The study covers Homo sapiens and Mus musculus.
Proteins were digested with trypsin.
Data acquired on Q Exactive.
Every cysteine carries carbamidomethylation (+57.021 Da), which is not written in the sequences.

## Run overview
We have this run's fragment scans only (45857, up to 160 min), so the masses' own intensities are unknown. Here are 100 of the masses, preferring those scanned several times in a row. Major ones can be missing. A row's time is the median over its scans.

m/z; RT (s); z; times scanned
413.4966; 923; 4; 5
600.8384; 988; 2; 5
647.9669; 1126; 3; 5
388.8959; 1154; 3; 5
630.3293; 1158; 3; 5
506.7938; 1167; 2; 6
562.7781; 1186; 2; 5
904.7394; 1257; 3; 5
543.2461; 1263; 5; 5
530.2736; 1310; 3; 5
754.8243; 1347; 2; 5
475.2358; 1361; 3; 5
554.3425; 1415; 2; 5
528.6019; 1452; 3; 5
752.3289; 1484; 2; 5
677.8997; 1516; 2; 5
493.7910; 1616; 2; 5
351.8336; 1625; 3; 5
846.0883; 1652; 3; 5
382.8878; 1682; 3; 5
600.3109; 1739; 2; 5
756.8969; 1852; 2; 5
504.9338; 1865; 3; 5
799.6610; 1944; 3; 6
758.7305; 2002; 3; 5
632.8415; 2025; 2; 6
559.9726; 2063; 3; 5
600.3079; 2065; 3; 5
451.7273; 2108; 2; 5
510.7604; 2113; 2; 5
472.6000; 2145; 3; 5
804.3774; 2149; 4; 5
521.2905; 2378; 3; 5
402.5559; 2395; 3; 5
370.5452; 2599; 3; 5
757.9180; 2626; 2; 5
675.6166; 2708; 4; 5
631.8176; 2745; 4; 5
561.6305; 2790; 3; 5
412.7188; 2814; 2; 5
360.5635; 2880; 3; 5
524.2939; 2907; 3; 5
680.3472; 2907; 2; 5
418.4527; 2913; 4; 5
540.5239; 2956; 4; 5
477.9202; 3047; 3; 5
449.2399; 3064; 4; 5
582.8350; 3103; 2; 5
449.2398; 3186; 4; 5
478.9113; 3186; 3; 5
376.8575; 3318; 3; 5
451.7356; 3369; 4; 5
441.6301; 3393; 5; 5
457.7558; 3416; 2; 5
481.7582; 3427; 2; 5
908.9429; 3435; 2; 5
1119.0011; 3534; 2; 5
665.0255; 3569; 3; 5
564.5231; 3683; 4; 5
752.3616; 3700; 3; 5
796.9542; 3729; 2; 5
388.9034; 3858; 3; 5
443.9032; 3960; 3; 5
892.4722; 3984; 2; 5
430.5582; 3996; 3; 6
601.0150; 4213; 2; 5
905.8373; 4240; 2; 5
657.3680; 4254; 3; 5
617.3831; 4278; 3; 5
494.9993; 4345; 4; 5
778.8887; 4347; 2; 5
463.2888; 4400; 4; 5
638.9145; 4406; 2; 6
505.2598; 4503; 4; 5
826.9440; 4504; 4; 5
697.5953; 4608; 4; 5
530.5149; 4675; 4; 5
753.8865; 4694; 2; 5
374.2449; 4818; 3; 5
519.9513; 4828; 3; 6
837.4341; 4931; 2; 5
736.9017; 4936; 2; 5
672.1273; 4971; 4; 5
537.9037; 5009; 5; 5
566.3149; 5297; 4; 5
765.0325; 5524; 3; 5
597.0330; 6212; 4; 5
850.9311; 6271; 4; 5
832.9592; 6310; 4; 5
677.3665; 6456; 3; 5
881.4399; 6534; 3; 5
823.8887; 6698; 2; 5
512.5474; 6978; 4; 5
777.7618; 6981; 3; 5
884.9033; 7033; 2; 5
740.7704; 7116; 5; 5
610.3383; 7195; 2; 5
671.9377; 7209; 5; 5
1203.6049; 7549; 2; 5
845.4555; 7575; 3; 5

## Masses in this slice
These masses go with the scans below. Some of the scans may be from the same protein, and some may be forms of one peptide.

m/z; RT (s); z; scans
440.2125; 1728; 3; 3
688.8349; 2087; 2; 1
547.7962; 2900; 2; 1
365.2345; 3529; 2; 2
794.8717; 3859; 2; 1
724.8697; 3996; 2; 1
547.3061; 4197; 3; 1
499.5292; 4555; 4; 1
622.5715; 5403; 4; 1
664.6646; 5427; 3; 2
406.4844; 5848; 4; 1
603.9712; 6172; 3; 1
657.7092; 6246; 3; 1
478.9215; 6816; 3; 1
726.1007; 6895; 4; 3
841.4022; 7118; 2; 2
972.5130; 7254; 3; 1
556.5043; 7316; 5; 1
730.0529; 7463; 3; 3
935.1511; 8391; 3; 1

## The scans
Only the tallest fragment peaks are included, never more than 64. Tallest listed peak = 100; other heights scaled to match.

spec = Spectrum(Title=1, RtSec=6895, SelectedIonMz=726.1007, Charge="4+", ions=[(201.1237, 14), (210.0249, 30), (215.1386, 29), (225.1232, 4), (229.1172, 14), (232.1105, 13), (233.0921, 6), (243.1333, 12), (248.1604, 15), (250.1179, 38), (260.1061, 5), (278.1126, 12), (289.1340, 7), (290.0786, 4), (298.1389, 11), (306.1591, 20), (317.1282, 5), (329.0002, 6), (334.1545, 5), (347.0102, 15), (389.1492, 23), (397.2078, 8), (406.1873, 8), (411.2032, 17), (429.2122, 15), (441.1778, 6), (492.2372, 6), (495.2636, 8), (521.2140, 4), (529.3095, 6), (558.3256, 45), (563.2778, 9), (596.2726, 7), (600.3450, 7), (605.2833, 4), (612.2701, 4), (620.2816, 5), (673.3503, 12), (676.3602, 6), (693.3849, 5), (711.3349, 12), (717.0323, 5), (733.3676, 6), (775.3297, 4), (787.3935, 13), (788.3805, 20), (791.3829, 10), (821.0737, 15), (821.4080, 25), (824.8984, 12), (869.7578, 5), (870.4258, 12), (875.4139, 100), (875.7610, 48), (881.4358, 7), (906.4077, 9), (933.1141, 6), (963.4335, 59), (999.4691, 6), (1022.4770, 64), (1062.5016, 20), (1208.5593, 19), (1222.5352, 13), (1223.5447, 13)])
Assigned peaks: 406.1873 = y3 +CAR | 521.2140 = y4 +D | 620.2816 = y5 +V | 733.3676 = y6 +L | 870.4258 = y7 +H | 999.4691 = y8 +E | 711.3349 = y12^2 | 824.8984 = y15^2 +AGV | 881.4358 = y16^2 +L | 787.3935 = y21^3 | 821.0737 = y22^3 +T | 278.1126 = b2 +NY | 441.1778 = b3 +Y | 260.1061 = b2-H2O | 250.1179 = a2 | 821.4080 = y22^3 13C
Suggested sequence: NYYTPDRMVLAGVGVEHEHLVDCAR
Conf.: 0.99
Other possibilities: none
Probable second peptide in the scan: ELWFSDDPNVTK (2+, m/z 725.85): 243.1333 = b2 | 248.1604 = y2 | 429.2122 = b3 | 558.3256 = y5 | 673.3503 = y6 | 788.3805 = y7 | 875.4139 = y8 | 1022.4770 = y9 | 1208.5593 = y10

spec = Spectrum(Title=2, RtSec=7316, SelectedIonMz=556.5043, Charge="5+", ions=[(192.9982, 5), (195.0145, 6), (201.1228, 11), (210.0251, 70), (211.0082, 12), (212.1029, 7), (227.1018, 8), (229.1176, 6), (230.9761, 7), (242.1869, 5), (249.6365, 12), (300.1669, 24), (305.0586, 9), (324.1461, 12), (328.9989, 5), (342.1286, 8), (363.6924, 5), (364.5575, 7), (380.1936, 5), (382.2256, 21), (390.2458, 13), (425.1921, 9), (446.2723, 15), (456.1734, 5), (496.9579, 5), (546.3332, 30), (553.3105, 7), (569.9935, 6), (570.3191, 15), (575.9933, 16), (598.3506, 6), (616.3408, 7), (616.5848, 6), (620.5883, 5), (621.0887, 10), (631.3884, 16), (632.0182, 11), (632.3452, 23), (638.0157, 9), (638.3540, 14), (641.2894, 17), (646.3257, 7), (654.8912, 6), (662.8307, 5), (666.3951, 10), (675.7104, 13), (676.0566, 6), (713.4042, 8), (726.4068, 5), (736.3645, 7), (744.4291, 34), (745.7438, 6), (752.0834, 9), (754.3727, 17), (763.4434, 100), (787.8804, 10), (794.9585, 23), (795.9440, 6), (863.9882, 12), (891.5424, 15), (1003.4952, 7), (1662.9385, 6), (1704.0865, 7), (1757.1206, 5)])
Assigned peaks: 390.2458 = y3 +SKR | 553.3105 = y4 +Y | 666.3951 = y5 +L | 763.4434 = y6 +P | 382.2256 = y6^2 | 891.5424 = y7 +K | 446.2723 = y7^2 | 546.3332 = y9^2 +SI | 364.5575 = y9^3 | 631.3884 = y11^2 +GI | 744.4291 = y13^2 +PE | 794.9585 = y14^2 +T | 575.9933 = y15^3 +H | 638.0157 = y16^3 +W | 675.7104 = y17^3 +I | 713.4042 = y18^3 +L | 300.1669 = b3 +GKN | 641.2894 = b6 +PED | 754.3727 = b7 +L | 646.3257 = b11^2 | 787.8804 = b14^2 +PEG | 380.1936 = b4-NH3 | 736.3645 = b7-H2O | 201.1228 = int IS | 212.1029 = int NP | 227.1018 = int PE | 229.1176 = int DL | 242.1869 = int IK | 324.1461 = int WH | 342.1286 = int PED | 425.1921 = int WHT | 456.1734 = int NPED | 638.3540 = y16^3 13C
Suggested sequence: GKNPEDLIWHTPEGISIKPLYSKR
Conf.: 0.99
Other possibilities: none

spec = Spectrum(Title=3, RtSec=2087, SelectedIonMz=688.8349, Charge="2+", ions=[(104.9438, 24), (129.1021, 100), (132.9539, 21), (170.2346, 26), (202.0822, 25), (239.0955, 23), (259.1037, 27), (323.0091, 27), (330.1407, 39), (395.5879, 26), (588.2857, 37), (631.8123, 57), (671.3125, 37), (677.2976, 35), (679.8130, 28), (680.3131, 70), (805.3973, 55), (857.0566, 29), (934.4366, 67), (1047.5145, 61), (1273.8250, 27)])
Assigned peaks: 677.2976 = y5 | 805.3973 = y6 +K | 934.4366 = y7 +E | 1047.5145 = y8 +L | 588.2857 = y10^2 +GA | 631.8123 = y11^2 +S | 202.0822 = b2 +NS | 259.1037 = b3 +G | 330.1407 = b4 +A | 680.3131 = p-NH3^2
Suggested sequence: NSGALEKENQMR
Conf.: 0.99
Other possibilities: none

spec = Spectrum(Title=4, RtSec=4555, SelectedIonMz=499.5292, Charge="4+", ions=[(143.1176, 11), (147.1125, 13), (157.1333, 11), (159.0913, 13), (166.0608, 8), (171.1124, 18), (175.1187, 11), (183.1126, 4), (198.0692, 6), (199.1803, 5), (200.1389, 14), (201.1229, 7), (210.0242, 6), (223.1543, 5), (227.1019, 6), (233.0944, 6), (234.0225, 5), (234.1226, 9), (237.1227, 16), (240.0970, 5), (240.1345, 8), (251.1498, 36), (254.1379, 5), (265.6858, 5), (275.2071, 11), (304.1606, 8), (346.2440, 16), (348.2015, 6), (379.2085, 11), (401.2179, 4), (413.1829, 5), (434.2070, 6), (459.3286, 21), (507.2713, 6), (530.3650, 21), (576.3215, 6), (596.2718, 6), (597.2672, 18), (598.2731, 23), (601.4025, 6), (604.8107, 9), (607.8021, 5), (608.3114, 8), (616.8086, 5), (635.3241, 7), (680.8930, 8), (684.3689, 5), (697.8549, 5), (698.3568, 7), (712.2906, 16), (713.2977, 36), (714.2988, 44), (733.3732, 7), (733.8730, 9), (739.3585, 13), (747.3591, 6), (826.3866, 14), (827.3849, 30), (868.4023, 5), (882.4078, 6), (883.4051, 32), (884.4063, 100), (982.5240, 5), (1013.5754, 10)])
Assigned peaks: 147.1125 = y1 +K | 275.2071 = y2 +K | 346.2440 = y3 +A | 459.3286 = y4 +L | 530.3650 = y5 +A | 265.6858 = y5^2 | 601.4025 = y6 +A | 1013.5754 = y9 +PEW | 680.8930 = y12^2 +PLH | 251.1498 = b2 +LH | 379.2085 = b3 +Q | 507.2713 = b4 +Q | 254.1379 = b4^2 | 635.3241 = b5 +Q | 982.5240 = b8 +PLH | 604.8107 = b10^2 +PE | 697.8549 = b11^2 +W | 733.3732 = b12^2 +A | 223.1543 = a2 | 348.2015 = int PLH | 413.1829 = int PEW | 159.0913 = imm. W | 698.3568 = b11^2 13C | 733.8730 = b12^2 13C
Suggested sequence: LHQQQPLHPEWAALAKK
Conf.: 0.99
Other possibilities: none

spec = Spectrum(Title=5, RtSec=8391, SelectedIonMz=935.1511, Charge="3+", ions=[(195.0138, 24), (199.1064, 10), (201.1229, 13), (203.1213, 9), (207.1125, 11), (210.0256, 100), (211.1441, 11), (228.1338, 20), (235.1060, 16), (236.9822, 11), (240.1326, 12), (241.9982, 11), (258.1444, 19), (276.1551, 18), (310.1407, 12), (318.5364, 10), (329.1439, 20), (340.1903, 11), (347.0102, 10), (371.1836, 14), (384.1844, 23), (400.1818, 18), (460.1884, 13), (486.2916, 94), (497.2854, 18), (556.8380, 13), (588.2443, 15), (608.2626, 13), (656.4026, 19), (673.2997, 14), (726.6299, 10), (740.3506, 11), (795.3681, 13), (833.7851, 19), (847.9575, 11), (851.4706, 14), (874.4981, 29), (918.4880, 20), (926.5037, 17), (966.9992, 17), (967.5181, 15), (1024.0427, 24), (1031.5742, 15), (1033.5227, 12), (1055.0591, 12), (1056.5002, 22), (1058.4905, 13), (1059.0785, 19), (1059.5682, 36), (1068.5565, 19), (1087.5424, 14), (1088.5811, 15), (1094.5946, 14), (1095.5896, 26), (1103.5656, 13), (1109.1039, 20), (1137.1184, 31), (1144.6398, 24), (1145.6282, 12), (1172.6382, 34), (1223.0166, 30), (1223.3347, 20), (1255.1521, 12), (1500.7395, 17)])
Assigned peaks: 276.1551 = y2 +EK | 486.2916 = y4 +PL | 656.4026 = y6 +GI | 918.4880 = y8 +FD | 1031.5742 = y9 +L | 1144.6398 = y10 +I | 966.9992 = y17^2 | 1059.0785 = y19^2 +AI | 1137.1184 = y21^2 +GV | 1172.6382 = y22^2 +A | 329.1439 = b4 | 460.1884 = b5 +M | 588.2443 = b7 +AG | 258.1444 = y2-H2O | 740.3506 = b9-H2O | 228.1338 = int AGV
Suggested sequence: GDVGMAGVAIDTVEDTKILFDGIPLEK
Conf.: 0.90
Other possibilities: none

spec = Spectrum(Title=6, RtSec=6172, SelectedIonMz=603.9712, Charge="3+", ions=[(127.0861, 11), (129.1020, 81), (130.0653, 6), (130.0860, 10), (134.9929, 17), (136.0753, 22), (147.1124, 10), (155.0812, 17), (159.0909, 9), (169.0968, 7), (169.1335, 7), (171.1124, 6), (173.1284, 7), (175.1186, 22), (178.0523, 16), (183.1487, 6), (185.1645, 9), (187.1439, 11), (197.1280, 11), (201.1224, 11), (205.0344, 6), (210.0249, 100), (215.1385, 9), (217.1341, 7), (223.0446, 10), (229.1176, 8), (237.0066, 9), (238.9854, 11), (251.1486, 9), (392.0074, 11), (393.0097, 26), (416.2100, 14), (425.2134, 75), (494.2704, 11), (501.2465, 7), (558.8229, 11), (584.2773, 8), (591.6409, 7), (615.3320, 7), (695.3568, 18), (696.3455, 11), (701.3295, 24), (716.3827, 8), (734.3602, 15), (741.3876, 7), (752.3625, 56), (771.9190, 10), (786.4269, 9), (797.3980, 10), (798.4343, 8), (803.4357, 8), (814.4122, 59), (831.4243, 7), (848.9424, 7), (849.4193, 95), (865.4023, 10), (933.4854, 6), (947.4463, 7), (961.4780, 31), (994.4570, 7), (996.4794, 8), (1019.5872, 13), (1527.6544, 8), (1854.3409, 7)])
Assigned peaks: 175.1186 = y1 +R | 494.2704 = y4 +ATF | 752.3625 = y7 +GSN | 849.4193 = y8 +P | 425.2134 = y8^2 | 996.4794 = y9 +F | 701.3295 = b7 | 814.4122 = b8 +L | 961.4780 = b9 +F | 734.3602 = y7-H2O | 416.2100 = y8-H2O^2 | 169.0968 = b2-NH3 | 933.4854 = a9 | 127.0861 = int GP-CO | 155.0812 = int GP | 171.1124 = int GL
Suggested sequence: KGPMETGLFPGSNATFR
Conf.: 0.90
Other possibilities: none

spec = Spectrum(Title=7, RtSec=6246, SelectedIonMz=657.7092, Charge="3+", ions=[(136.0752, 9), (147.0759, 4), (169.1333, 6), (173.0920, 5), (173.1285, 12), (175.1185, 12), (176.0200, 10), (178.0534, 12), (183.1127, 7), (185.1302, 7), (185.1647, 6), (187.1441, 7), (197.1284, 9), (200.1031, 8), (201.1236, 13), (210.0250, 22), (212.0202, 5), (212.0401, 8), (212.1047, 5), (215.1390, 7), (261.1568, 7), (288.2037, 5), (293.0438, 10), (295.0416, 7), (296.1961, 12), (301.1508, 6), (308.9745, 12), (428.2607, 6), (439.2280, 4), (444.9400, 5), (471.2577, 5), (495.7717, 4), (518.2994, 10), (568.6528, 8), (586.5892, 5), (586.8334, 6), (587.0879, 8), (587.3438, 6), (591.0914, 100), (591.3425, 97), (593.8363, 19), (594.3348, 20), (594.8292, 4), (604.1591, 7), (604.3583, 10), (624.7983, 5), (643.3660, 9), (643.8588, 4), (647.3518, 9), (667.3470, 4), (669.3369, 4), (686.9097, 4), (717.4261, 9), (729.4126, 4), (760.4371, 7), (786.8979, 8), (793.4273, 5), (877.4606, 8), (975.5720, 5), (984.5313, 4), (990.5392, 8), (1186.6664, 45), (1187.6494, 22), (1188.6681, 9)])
Assigned peaks: 261.1568 = y2 +NK | 717.4261 = y7 | 877.4606 = y8 +C | 439.2280 = y8^2 | 990.5392 = y9 +L | 495.7717 = y9^2 | 1186.6664 = y11 +PV | 593.8363 = y11^2 | 643.3660 = y12^2 +V | 729.4126 = y14^2 +TA | 793.4273 = y15^2 +Q | 201.1236 = b2 +VT | 183.1127 = b2-H2O | 296.1961 = b3-H2O | 173.1285 = a2 | 301.1508 = int AQT | 594.3348 = y11^2 13C
Suggested sequence: VTLAQTAVPVLCGSALKNK at M+1
Conf.: 0.99
Other possibilities: none

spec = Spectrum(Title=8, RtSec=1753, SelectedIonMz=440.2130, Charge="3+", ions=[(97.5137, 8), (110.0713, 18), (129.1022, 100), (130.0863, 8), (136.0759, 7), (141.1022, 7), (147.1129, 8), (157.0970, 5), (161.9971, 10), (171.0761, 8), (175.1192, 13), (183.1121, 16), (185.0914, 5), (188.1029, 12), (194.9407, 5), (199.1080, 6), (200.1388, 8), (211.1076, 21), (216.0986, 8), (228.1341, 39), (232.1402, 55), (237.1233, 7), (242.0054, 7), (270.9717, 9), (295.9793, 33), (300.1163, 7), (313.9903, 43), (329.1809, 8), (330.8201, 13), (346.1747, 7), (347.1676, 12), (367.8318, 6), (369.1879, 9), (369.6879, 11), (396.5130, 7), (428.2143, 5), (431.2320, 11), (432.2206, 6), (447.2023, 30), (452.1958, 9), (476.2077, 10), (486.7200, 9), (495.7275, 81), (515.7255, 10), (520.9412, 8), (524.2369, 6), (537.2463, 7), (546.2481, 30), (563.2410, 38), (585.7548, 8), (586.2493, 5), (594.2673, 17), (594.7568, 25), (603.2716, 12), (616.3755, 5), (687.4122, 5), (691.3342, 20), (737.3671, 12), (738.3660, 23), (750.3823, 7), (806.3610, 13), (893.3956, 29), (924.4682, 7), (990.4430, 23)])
Assigned peaks: 175.1192 = y1 +R | 232.1402 = y2 +G | 347.1676 = y3 +D | 476.2077 = y4 +E | 563.2410 = y5 +S | 691.3342 = y6 +K | 346.1747 = y6^2 | 806.3610 = y7 +D | 893.3956 = y8 +S | 447.2023 = y8^2 | 990.4430 = y9 +P | 495.7275 = y9^2 | 330.8201 = y9^3 | 546.2481 = y10^2 +T | 603.2716 = y11^2 +N | 228.1341 = b2 +LN | 329.1809 = b3 +T | 486.7200 = y9-H2O^2 | 537.2463 = y10-H2O^2 | 594.2673 = y11-H2O^2 | 594.7568 = y11-NH3^2 | 211.1076 = b2-NH3 | 738.3660 = b7-H2O | 369.6879 = b7-H2O^2 | 200.1388 = a2 | 157.0970 = int PS-CO | 185.0914 = int PS | 188.1029 = int NT-CO | 199.1080 = int TP | 216.0986 = int NT | 300.1163 = int PSD | 428.2143 = int PSDK
Suggested sequence: LNTPSDKSEDGR
Conf.: 0.99
Other possibilities: none

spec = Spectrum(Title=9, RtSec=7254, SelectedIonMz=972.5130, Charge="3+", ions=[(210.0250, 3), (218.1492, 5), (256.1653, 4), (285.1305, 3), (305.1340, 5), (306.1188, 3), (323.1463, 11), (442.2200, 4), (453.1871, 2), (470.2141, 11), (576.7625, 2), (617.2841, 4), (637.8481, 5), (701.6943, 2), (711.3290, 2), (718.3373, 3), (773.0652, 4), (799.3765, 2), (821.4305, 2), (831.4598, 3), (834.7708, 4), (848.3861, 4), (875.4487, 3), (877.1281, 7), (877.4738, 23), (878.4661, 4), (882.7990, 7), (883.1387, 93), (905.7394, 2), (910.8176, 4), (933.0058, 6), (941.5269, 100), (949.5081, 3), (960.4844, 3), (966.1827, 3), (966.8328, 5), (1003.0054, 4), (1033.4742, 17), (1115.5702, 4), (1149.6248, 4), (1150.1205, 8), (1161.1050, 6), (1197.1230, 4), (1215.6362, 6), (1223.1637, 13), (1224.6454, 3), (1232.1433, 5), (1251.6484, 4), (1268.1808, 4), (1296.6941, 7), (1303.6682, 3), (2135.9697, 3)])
Assigned peaks: nothing assigned
Suggested sequence: not identified

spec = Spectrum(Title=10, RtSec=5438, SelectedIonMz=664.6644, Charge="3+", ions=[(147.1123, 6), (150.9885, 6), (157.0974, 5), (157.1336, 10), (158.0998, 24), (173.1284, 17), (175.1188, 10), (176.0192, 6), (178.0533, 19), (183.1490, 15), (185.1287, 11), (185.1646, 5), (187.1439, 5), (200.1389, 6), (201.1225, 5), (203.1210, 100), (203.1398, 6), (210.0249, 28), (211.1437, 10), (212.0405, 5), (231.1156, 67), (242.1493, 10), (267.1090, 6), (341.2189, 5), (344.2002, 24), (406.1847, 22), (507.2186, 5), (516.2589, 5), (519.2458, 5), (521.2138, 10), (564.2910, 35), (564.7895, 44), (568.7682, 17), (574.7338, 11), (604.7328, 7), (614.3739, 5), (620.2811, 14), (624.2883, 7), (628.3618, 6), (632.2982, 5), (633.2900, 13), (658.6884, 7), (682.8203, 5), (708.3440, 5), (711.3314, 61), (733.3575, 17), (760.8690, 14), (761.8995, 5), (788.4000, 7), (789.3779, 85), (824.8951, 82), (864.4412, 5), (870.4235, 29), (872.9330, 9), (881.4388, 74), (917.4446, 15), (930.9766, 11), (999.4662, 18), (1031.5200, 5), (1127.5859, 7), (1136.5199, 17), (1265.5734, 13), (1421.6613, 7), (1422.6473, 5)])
Relative to scan 1, the neutral mass is about 909.40 Da lighter. The peaks in common include scan 1's y4, y5, y6, y7, y8, y12^2, y15^2 and y16^2.
Assigned peaks: 175.1188 = y1 +R | 406.1847 = y3 +CA | 521.2138 = y4 +D | 620.2811 = y5 +V | 733.3575 = y6 +L | 870.4235 = y7 +H | 999.4662 = y8 +E | 1136.5199 = y9 +H | 568.7682 = y9^2 | 1265.5734 = y10 +E | 633.2900 = y10^2 | 682.8203 = y11^2 +V | 1421.6613 = y12 +G | 711.3314 = y12^2 | 760.8690 = y13^2 +V | 789.3779 = y14^2 +G | 824.8951 = y15^2 +A | 881.4388 = y16^2 +L | 930.9766 = y17^2 +V | 231.1156 = b2 +MV | 344.2002 = b3 +L | 624.2883 = y10-H2O^2 | 872.9330 = y16-NH3^2 | 203.1210 = a2 | 157.0974 = int GV | 157.1336 = int LA-CO | 185.1287 = int LA | 242.1493 = int LAG | 267.1090 = int EH | 341.2189 = int VLAG
Suggested sequence: MVLAGVGVEHEHLVDCAR
Conf.: 0.99
Other possibilities: none

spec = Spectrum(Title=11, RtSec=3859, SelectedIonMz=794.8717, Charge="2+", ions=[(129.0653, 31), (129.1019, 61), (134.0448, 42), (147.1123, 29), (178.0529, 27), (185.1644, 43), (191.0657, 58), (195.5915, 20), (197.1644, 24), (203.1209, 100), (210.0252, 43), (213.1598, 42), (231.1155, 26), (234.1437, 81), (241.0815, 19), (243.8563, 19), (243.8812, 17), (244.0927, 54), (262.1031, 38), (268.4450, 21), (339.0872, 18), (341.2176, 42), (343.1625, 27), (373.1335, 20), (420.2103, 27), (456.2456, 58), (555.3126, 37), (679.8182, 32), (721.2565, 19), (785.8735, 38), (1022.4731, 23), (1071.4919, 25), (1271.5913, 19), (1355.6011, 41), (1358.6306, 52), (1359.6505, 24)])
Assigned peaks: 147.1123 = y1 +K | 234.1437 = y2 +S | 420.2103 = y4 +GE | 1271.5913 = y11 | 1358.6306 = y12 +S | 679.8182 = y12^2 | 231.1155 = b2 +MV | 1022.4731 = b9 | 1355.6011 = b12 +FGE | 129.1019 = y1-H2O | 203.1209 = a2 | 785.8735 = p-H2O^2
Suggested sequence: MVSGAYRQEFGESK
Conf.: 0.90
Other possibilities: none

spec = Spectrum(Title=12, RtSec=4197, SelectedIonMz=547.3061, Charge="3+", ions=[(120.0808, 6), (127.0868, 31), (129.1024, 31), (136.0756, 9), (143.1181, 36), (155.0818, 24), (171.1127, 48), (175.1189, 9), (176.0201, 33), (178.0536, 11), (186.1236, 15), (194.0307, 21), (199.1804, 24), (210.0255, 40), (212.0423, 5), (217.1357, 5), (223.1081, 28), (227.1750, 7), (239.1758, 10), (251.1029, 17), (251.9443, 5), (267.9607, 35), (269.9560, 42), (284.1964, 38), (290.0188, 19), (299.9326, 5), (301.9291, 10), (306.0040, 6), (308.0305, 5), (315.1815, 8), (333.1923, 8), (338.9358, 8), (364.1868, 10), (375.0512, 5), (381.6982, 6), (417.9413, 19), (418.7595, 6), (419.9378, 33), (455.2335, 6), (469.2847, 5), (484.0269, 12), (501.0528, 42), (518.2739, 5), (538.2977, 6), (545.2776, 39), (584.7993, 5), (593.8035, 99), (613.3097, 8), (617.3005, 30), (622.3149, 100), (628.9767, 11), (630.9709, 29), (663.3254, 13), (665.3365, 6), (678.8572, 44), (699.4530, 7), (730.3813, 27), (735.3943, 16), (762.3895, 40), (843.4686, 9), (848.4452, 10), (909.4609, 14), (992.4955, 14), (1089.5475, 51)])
Assigned peaks: 175.1189 = y1 +R | 333.1923 = y3 +SA | 678.8572 = y12^2 | 735.3943 = y13^2 +L | 171.1127 = b2 +LG | 284.1964 = b3 +L | 315.1815 = y3-H2O | 143.1181 = a2 | 136.0756 = imm. Y
Suggested sequence: LGLGYRARYVSASAR
Conf.: 0.90
Other possibilities: none

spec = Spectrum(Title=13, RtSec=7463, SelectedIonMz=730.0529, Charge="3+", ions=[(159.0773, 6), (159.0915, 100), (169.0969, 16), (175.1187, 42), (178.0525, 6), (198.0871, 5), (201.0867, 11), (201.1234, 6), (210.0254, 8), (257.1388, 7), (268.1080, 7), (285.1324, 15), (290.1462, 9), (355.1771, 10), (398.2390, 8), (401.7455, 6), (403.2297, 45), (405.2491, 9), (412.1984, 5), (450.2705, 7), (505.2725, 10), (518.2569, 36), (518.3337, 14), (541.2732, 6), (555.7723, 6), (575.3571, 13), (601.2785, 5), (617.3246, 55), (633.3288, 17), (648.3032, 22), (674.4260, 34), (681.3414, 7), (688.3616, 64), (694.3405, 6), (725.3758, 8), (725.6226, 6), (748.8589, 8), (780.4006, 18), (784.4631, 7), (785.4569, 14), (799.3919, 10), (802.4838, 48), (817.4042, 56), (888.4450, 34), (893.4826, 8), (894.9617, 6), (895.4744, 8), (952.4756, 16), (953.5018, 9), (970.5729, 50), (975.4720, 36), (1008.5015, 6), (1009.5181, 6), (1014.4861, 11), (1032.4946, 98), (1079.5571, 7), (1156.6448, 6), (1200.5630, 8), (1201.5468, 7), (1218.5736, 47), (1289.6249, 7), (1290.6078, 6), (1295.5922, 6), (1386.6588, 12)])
Assigned peaks: 175.1187 = y1 +R | 290.1462 = y2 +D | 403.2297 = y3 +I | 518.2569 = y4 +D | 617.3246 = y5 +V | 688.3616 = y6 +A | 817.4042 = y7 +E | 888.4450 = y8 +A | 975.4720 = y9 +S | 1032.4946 = y10 +G | 1218.5736 = y11 +W | 1386.6588 = y13 +PA | 405.2491 = b3 +KYL | 518.3337 = b4 +L | 575.3571 = b5 +G | 674.4260 = b6 +V | 802.4838 = b7 +Q | 401.7455 = b7^2 | 450.2705 = b8^2 +P | 970.5729 = b9 +A | 1156.6448 = b10 +W | 799.3919 = y7-H2O | 1014.4861 = y10-H2O | 1200.5630 = y11-H2O | 1201.5468 = y11-NH3 | 601.2785 = y11-NH3^2 | 748.8589 = y14-H2O^2 | 785.4569 = b7-NH3 | 159.0773 = int SA | 169.0969 = int PA | 201.0867 = int AE | 355.1771 = int PAW | 398.2390 = int LGVQ | 412.1984 = int PAWG | 159.0915 = imm. W
Suggested sequence: KYLLGVQPAWGSAEAVDIDR
Conf.: 0.99
Other possibilities: none

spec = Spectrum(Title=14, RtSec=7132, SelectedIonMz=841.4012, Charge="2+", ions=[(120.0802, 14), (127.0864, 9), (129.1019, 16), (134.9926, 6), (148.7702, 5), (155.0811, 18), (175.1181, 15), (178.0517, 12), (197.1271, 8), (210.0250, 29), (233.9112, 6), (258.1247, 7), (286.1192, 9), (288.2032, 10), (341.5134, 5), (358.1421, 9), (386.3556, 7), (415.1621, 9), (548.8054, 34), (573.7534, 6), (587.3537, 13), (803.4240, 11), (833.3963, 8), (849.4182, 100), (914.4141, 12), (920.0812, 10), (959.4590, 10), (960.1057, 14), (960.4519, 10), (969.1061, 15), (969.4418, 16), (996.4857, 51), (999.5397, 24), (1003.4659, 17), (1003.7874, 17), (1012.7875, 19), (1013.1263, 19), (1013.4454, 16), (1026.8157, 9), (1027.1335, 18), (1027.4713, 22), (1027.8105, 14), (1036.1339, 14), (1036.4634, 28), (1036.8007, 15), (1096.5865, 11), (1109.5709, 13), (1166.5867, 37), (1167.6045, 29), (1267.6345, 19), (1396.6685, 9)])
Compared with scan 6, the neutral mass is about 128.10 Da lighter. The peaks in common include scan 6's y1, y8 and y9.
Assigned peaks: 175.1181 = y1 +R | 849.4182 = y8 | 996.4857 = y9 +F | 1109.5709 = y10 +L | 1166.5867 = y11 +G | 1267.6345 = y12 +T | 1396.6685 = y13 +E | 155.0811 = b2 +GP | 286.1192 = b3 +M | 415.1621 = b4 +E | 969.4418 = b10-H2O | 127.0864 = a2 | 258.1247 = a3 | 358.1421 = int PME | 120.0802 = imm. F
Suggested sequence: GPMETGLFPGSNATFR
Conf.: 0.99
Other possibilities: none

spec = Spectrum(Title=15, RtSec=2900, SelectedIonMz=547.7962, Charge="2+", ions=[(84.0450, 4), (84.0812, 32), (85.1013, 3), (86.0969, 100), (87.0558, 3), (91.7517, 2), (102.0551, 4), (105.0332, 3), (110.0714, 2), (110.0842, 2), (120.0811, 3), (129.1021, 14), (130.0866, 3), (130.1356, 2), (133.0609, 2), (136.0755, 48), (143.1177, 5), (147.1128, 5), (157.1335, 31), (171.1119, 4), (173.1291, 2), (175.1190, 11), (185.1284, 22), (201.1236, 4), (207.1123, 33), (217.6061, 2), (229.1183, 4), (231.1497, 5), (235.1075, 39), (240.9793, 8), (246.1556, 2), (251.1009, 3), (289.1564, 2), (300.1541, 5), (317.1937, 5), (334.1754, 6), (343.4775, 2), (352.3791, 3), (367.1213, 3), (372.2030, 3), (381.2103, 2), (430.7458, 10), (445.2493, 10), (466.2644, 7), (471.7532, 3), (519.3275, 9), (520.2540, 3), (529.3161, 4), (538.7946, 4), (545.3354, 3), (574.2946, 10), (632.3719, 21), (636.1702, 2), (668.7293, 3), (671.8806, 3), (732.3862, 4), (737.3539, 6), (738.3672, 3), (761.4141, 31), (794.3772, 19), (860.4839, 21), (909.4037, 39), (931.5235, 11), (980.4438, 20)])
Assigned peaks: 147.1128 = y1 +K | 545.3354 = y4 +IRE | 632.3719 = y5 +S | 761.4141 = y6 +E | 381.2103 = y6^2 | 860.4839 = y7 +V | 430.7458 = y7^2 | 931.5235 = y8 +A | 466.2644 = y8^2 | 235.1075 = b2 +YA | 334.1754 = b3 +V | 129.1021 = y1-H2O | 130.0866 = y1-NH3 | 372.2030 = y6-H2O^2 | 207.1123 = a2 | 538.7946 = p-H2O^2 | 143.1177 = int AV-CO | 171.1119 = int AV | 173.1291 = int SI-CO | 201.1236 = int SI | 229.1183 = int VE | 84.0450 = imm. E-H2O | 84.0812 = imm. K-NH3 | 86.0969 = imm. L/I | 102.0551 = imm. E | 136.0755 = imm. Y
Suggested sequence: YAVESIREK
Conf.: 0.99
Other possibilities: none
Probable second peptide in the scan: IADGYEQAAR (2+, m/z 547.27): 175.1190 = y1 | 185.1284 = b2 | 246.1556 = y2 | 300.1541 = b3 | 317.1937 = y3 | 445.2493 = y4 | 574.2946 = y5 | 737.3539 = y6 | 794.3772 = y7 | 909.4037 = y8 | 980.4438 = y9

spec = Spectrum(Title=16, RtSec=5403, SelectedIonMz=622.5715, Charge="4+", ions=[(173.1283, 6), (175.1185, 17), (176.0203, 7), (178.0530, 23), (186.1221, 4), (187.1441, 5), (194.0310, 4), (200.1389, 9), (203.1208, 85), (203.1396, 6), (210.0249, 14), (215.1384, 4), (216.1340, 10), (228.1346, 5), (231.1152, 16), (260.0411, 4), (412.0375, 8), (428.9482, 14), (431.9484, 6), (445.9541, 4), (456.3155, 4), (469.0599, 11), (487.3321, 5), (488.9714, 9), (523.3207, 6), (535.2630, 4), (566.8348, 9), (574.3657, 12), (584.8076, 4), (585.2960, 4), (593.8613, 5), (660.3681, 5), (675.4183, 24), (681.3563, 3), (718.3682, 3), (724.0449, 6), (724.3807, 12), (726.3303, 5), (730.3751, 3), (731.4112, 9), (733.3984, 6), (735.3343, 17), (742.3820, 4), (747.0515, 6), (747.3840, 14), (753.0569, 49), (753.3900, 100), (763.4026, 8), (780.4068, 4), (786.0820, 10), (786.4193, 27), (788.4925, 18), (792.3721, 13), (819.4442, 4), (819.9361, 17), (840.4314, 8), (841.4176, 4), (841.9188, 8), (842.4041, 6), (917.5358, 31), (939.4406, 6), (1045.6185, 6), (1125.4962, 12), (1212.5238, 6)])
Assigned peaks: 175.1185 = y1 +R | 487.3321 = y4 +AIK | 574.3657 = y5 +S | 675.4183 = y6 +T | 788.4925 = y7 +I | 917.5358 = y8 +E | 1045.6185 = y9 +K | 523.3207 = y9^2 | 566.8348 = y10^2 +S | 733.3984 = y13^2 +FGE | 681.3563 = y17^3 | 724.0449 = y19^3 +GA | 753.0569 = y20^3 +S | 786.0820 = y21^3 +V | 231.1152 = b2 +MV | 200.1389 = y3-NH3^2 | 203.1208 = a2 | 187.1441 = int IT-CO | 215.1384 = int IT | 216.1340 = int SK | 724.3807 = y19^3 13C | 753.3900 = y20^3 13C
Suggested sequence: MVSGAYRQEFGESKEITSAIKR
Conf.: 0.99
Other possibilities: none

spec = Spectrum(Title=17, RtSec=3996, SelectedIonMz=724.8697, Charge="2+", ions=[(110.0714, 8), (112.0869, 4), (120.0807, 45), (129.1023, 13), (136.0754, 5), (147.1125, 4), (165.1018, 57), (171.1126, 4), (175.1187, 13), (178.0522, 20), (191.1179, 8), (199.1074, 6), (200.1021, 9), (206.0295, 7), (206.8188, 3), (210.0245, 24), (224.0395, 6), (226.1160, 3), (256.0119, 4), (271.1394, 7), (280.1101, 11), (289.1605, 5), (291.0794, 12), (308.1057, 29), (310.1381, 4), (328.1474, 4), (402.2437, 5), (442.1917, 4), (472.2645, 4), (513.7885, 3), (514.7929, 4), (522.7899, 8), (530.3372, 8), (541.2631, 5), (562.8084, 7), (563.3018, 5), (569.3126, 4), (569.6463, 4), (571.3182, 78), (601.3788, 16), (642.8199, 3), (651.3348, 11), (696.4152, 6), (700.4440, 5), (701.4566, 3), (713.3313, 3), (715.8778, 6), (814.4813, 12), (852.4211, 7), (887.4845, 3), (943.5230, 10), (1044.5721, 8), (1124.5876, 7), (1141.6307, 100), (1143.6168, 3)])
Assigned peaks: 175.1187 = y1 +R | 289.1605 = y2 +N | 402.2437 = y3 +I | 530.3372 = y4 +K | 601.3788 = y5 +A | 700.4440 = y6 +V | 814.4813 = y7 +N | 943.5230 = y8 +E | 472.2645 = y8^2 | 1044.5721 = y9 +T | 522.7899 = y9^2 | 1141.6307 = y10 +P | 571.3182 = y10^2 | 651.3348 = y11^2 +C | 308.1057 = b2 +FC | 513.7885 = y9-H2O^2 | 1124.5876 = y10-NH3 | 562.8084 = y10-NH3^2 | 642.8199 = y11-NH3^2 | 280.1101 = a2 | 171.1126 = int VA | 199.1074 = int PT | 310.1381 = int PTE-H2O | 328.1474 = int PTE | 442.1917 = int PTEN | 541.2631 = int PTENV | 112.0869 = imm. R-NH3 | 120.0807 = imm. F
Suggested sequence: FCPTENVAKINR
Conf.: 0.99
Other possibilities: none

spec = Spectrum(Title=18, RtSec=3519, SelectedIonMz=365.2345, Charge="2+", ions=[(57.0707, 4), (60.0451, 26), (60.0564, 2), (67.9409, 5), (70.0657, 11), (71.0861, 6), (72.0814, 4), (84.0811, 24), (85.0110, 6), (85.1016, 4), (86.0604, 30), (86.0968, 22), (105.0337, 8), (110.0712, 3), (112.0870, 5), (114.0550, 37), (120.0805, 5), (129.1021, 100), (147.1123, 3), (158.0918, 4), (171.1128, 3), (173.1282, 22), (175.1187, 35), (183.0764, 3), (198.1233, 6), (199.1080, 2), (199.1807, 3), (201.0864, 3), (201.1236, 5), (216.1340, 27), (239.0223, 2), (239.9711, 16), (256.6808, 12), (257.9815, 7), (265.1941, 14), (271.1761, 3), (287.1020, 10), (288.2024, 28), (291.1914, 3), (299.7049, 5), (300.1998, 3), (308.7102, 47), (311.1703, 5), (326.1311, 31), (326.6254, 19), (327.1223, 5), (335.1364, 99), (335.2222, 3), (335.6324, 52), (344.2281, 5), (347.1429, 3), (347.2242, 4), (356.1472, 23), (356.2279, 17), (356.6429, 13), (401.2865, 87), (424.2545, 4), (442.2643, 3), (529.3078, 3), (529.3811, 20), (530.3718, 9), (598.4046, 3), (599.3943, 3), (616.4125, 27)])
Assigned peaks: nothing assigned
Suggested sequence: none found

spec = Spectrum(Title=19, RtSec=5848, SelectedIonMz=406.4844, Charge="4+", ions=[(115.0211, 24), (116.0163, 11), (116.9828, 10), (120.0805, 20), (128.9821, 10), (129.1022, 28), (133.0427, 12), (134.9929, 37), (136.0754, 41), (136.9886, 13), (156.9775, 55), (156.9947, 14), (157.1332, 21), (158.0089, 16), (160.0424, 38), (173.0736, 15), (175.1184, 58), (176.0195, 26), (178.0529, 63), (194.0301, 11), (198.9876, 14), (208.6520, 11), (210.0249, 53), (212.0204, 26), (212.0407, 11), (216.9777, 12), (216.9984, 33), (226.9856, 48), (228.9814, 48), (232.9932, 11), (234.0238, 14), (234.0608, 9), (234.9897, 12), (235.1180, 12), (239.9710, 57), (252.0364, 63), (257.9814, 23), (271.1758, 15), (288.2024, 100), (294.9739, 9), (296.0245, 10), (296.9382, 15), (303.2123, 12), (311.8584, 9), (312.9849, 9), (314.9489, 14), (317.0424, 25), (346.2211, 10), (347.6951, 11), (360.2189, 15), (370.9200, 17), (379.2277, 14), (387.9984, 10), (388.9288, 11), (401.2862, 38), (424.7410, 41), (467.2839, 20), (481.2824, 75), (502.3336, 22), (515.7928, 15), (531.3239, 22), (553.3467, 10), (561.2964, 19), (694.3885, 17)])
Assigned peaks: 175.1184 = y1 +R | 288.2024 = y2 +I | 401.2862 = y3 +L | 502.3336 = y4 +T | 360.2189 = b6^2 | 424.7410 = b7^2 +E | 481.2824 = b8^2 +L | 561.2964 = b9^2 +C | 271.1758 = y2-NH3 | 133.0427 = imm. C(cam)
Suggested sequence: SRKLPHELCTLIR
Conf.: 0.99
Other possibilities: none

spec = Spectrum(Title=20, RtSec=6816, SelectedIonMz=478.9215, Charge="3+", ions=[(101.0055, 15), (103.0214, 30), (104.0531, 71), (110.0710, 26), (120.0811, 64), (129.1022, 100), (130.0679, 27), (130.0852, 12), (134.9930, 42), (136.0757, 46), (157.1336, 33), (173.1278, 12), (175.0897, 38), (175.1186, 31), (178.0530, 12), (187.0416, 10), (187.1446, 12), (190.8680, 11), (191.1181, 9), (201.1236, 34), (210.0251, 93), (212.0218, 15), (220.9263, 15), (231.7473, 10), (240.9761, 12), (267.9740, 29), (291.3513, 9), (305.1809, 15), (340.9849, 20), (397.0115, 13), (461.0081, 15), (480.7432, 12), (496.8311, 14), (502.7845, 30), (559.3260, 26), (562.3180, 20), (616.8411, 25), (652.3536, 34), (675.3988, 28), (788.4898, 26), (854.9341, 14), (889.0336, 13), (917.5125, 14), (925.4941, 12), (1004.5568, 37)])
Assigned peaks: 305.1809 = y3 +GTK | 562.3180 = y5 +KE | 675.3988 = y6 +L | 788.4898 = y7 +L | 917.5125 = y8 +E | 1004.5568 = y9 +S | 502.7845 = y9^2 | 559.3260 = y10^2 +L | 616.8411 = y11^2 +D | 652.3536 = y12^2 +A | 129.1022 = y1-H2O | 130.0852 = y1-NH3 | 175.0897 = a2 | 104.0531 = imm. M
Suggested sequence: MADLSELLKEGTK
Conf.: 0.99
Other possibilities: none

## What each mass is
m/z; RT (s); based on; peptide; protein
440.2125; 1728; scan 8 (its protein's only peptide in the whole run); LNTPSDKSEDGR; TMEM70 (rests on one peptide)
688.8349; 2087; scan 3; NSGALEKENQMR; HMOX2
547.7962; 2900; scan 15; YAVESIREK; GFM2
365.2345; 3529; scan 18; unknown; -
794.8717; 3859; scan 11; MVSGAYRQEFGESK; MMUT
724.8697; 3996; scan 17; FCPTENVAKINR; PMPCA
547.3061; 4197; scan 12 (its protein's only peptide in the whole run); LGLGYRARYVSASAR; OGG1 (rests on one peptide)
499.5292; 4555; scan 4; LHQQQPLHPEWAALAKK; MMUT
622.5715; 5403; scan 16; MVSGAYRQEFGESKEITSAIKR; MMUT
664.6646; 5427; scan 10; MVLAGVGVEHEHLVDCAR; PMPCA
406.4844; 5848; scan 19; SRKLPHELCTLIR; PMPCA
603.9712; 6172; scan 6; KGPMETGLFPGSNATFR; METTL8
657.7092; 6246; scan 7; VTLAQTAVPVLCGSALKNK at M+1; GFM2
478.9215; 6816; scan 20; MADLSELLKEGTK; HMOX2
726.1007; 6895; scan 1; NYYTPDRMVLAGVGVEHEHLVDCAR; PMPCA
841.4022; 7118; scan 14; GPMETGLFPGSNATFR; METTL8
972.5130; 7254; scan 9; unknown; -
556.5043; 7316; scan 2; GKNPEDLIWHTPEGISIKPLYSKR; MMUT
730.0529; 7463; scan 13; KYLLGVQPAWGSAEAVDIDR; PMPCA
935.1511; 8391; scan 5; GDVGMAGVAIDTVEDTKILFDGIPLEK; MMUT

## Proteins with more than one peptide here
- Scans 1, 10, 13, 17 and 19: 5 peptides of Mitochondrial-processing peptidase subunit alpha (PMPCA, Q10713). These scans cover residues 224-235, 244-288 and 458-470 of its 525 residues.
- Scans 2, 4, 5, 11 and 16: 5 peptides of Methylmalonyl-CoA mutase, mitochondrial (MMUT, P22033). These scans cover residues 33-49, 53-76, 155-181 and 582-603 of its 750 residues.
- Scans 3 and 20: 2 peptides of Heme oxygenase 2 (HMOX2, P30519). These scans cover residues 18-42 of its 316 residues.
- Scans 6 and 14: 2 peptides of tRNA N(3)-cytidine methyltransferase METTL8, mitochondrial (METTL8, Q9H825). These scans cover residues 183-199 of its 291 residues.
- Scans 7 and 15: 2 peptides of Ribosome-releasing factor 2, mitochondrial (GFM2, Q969S9). These scans cover residues 206-214 and 318-336 of its 779 residues.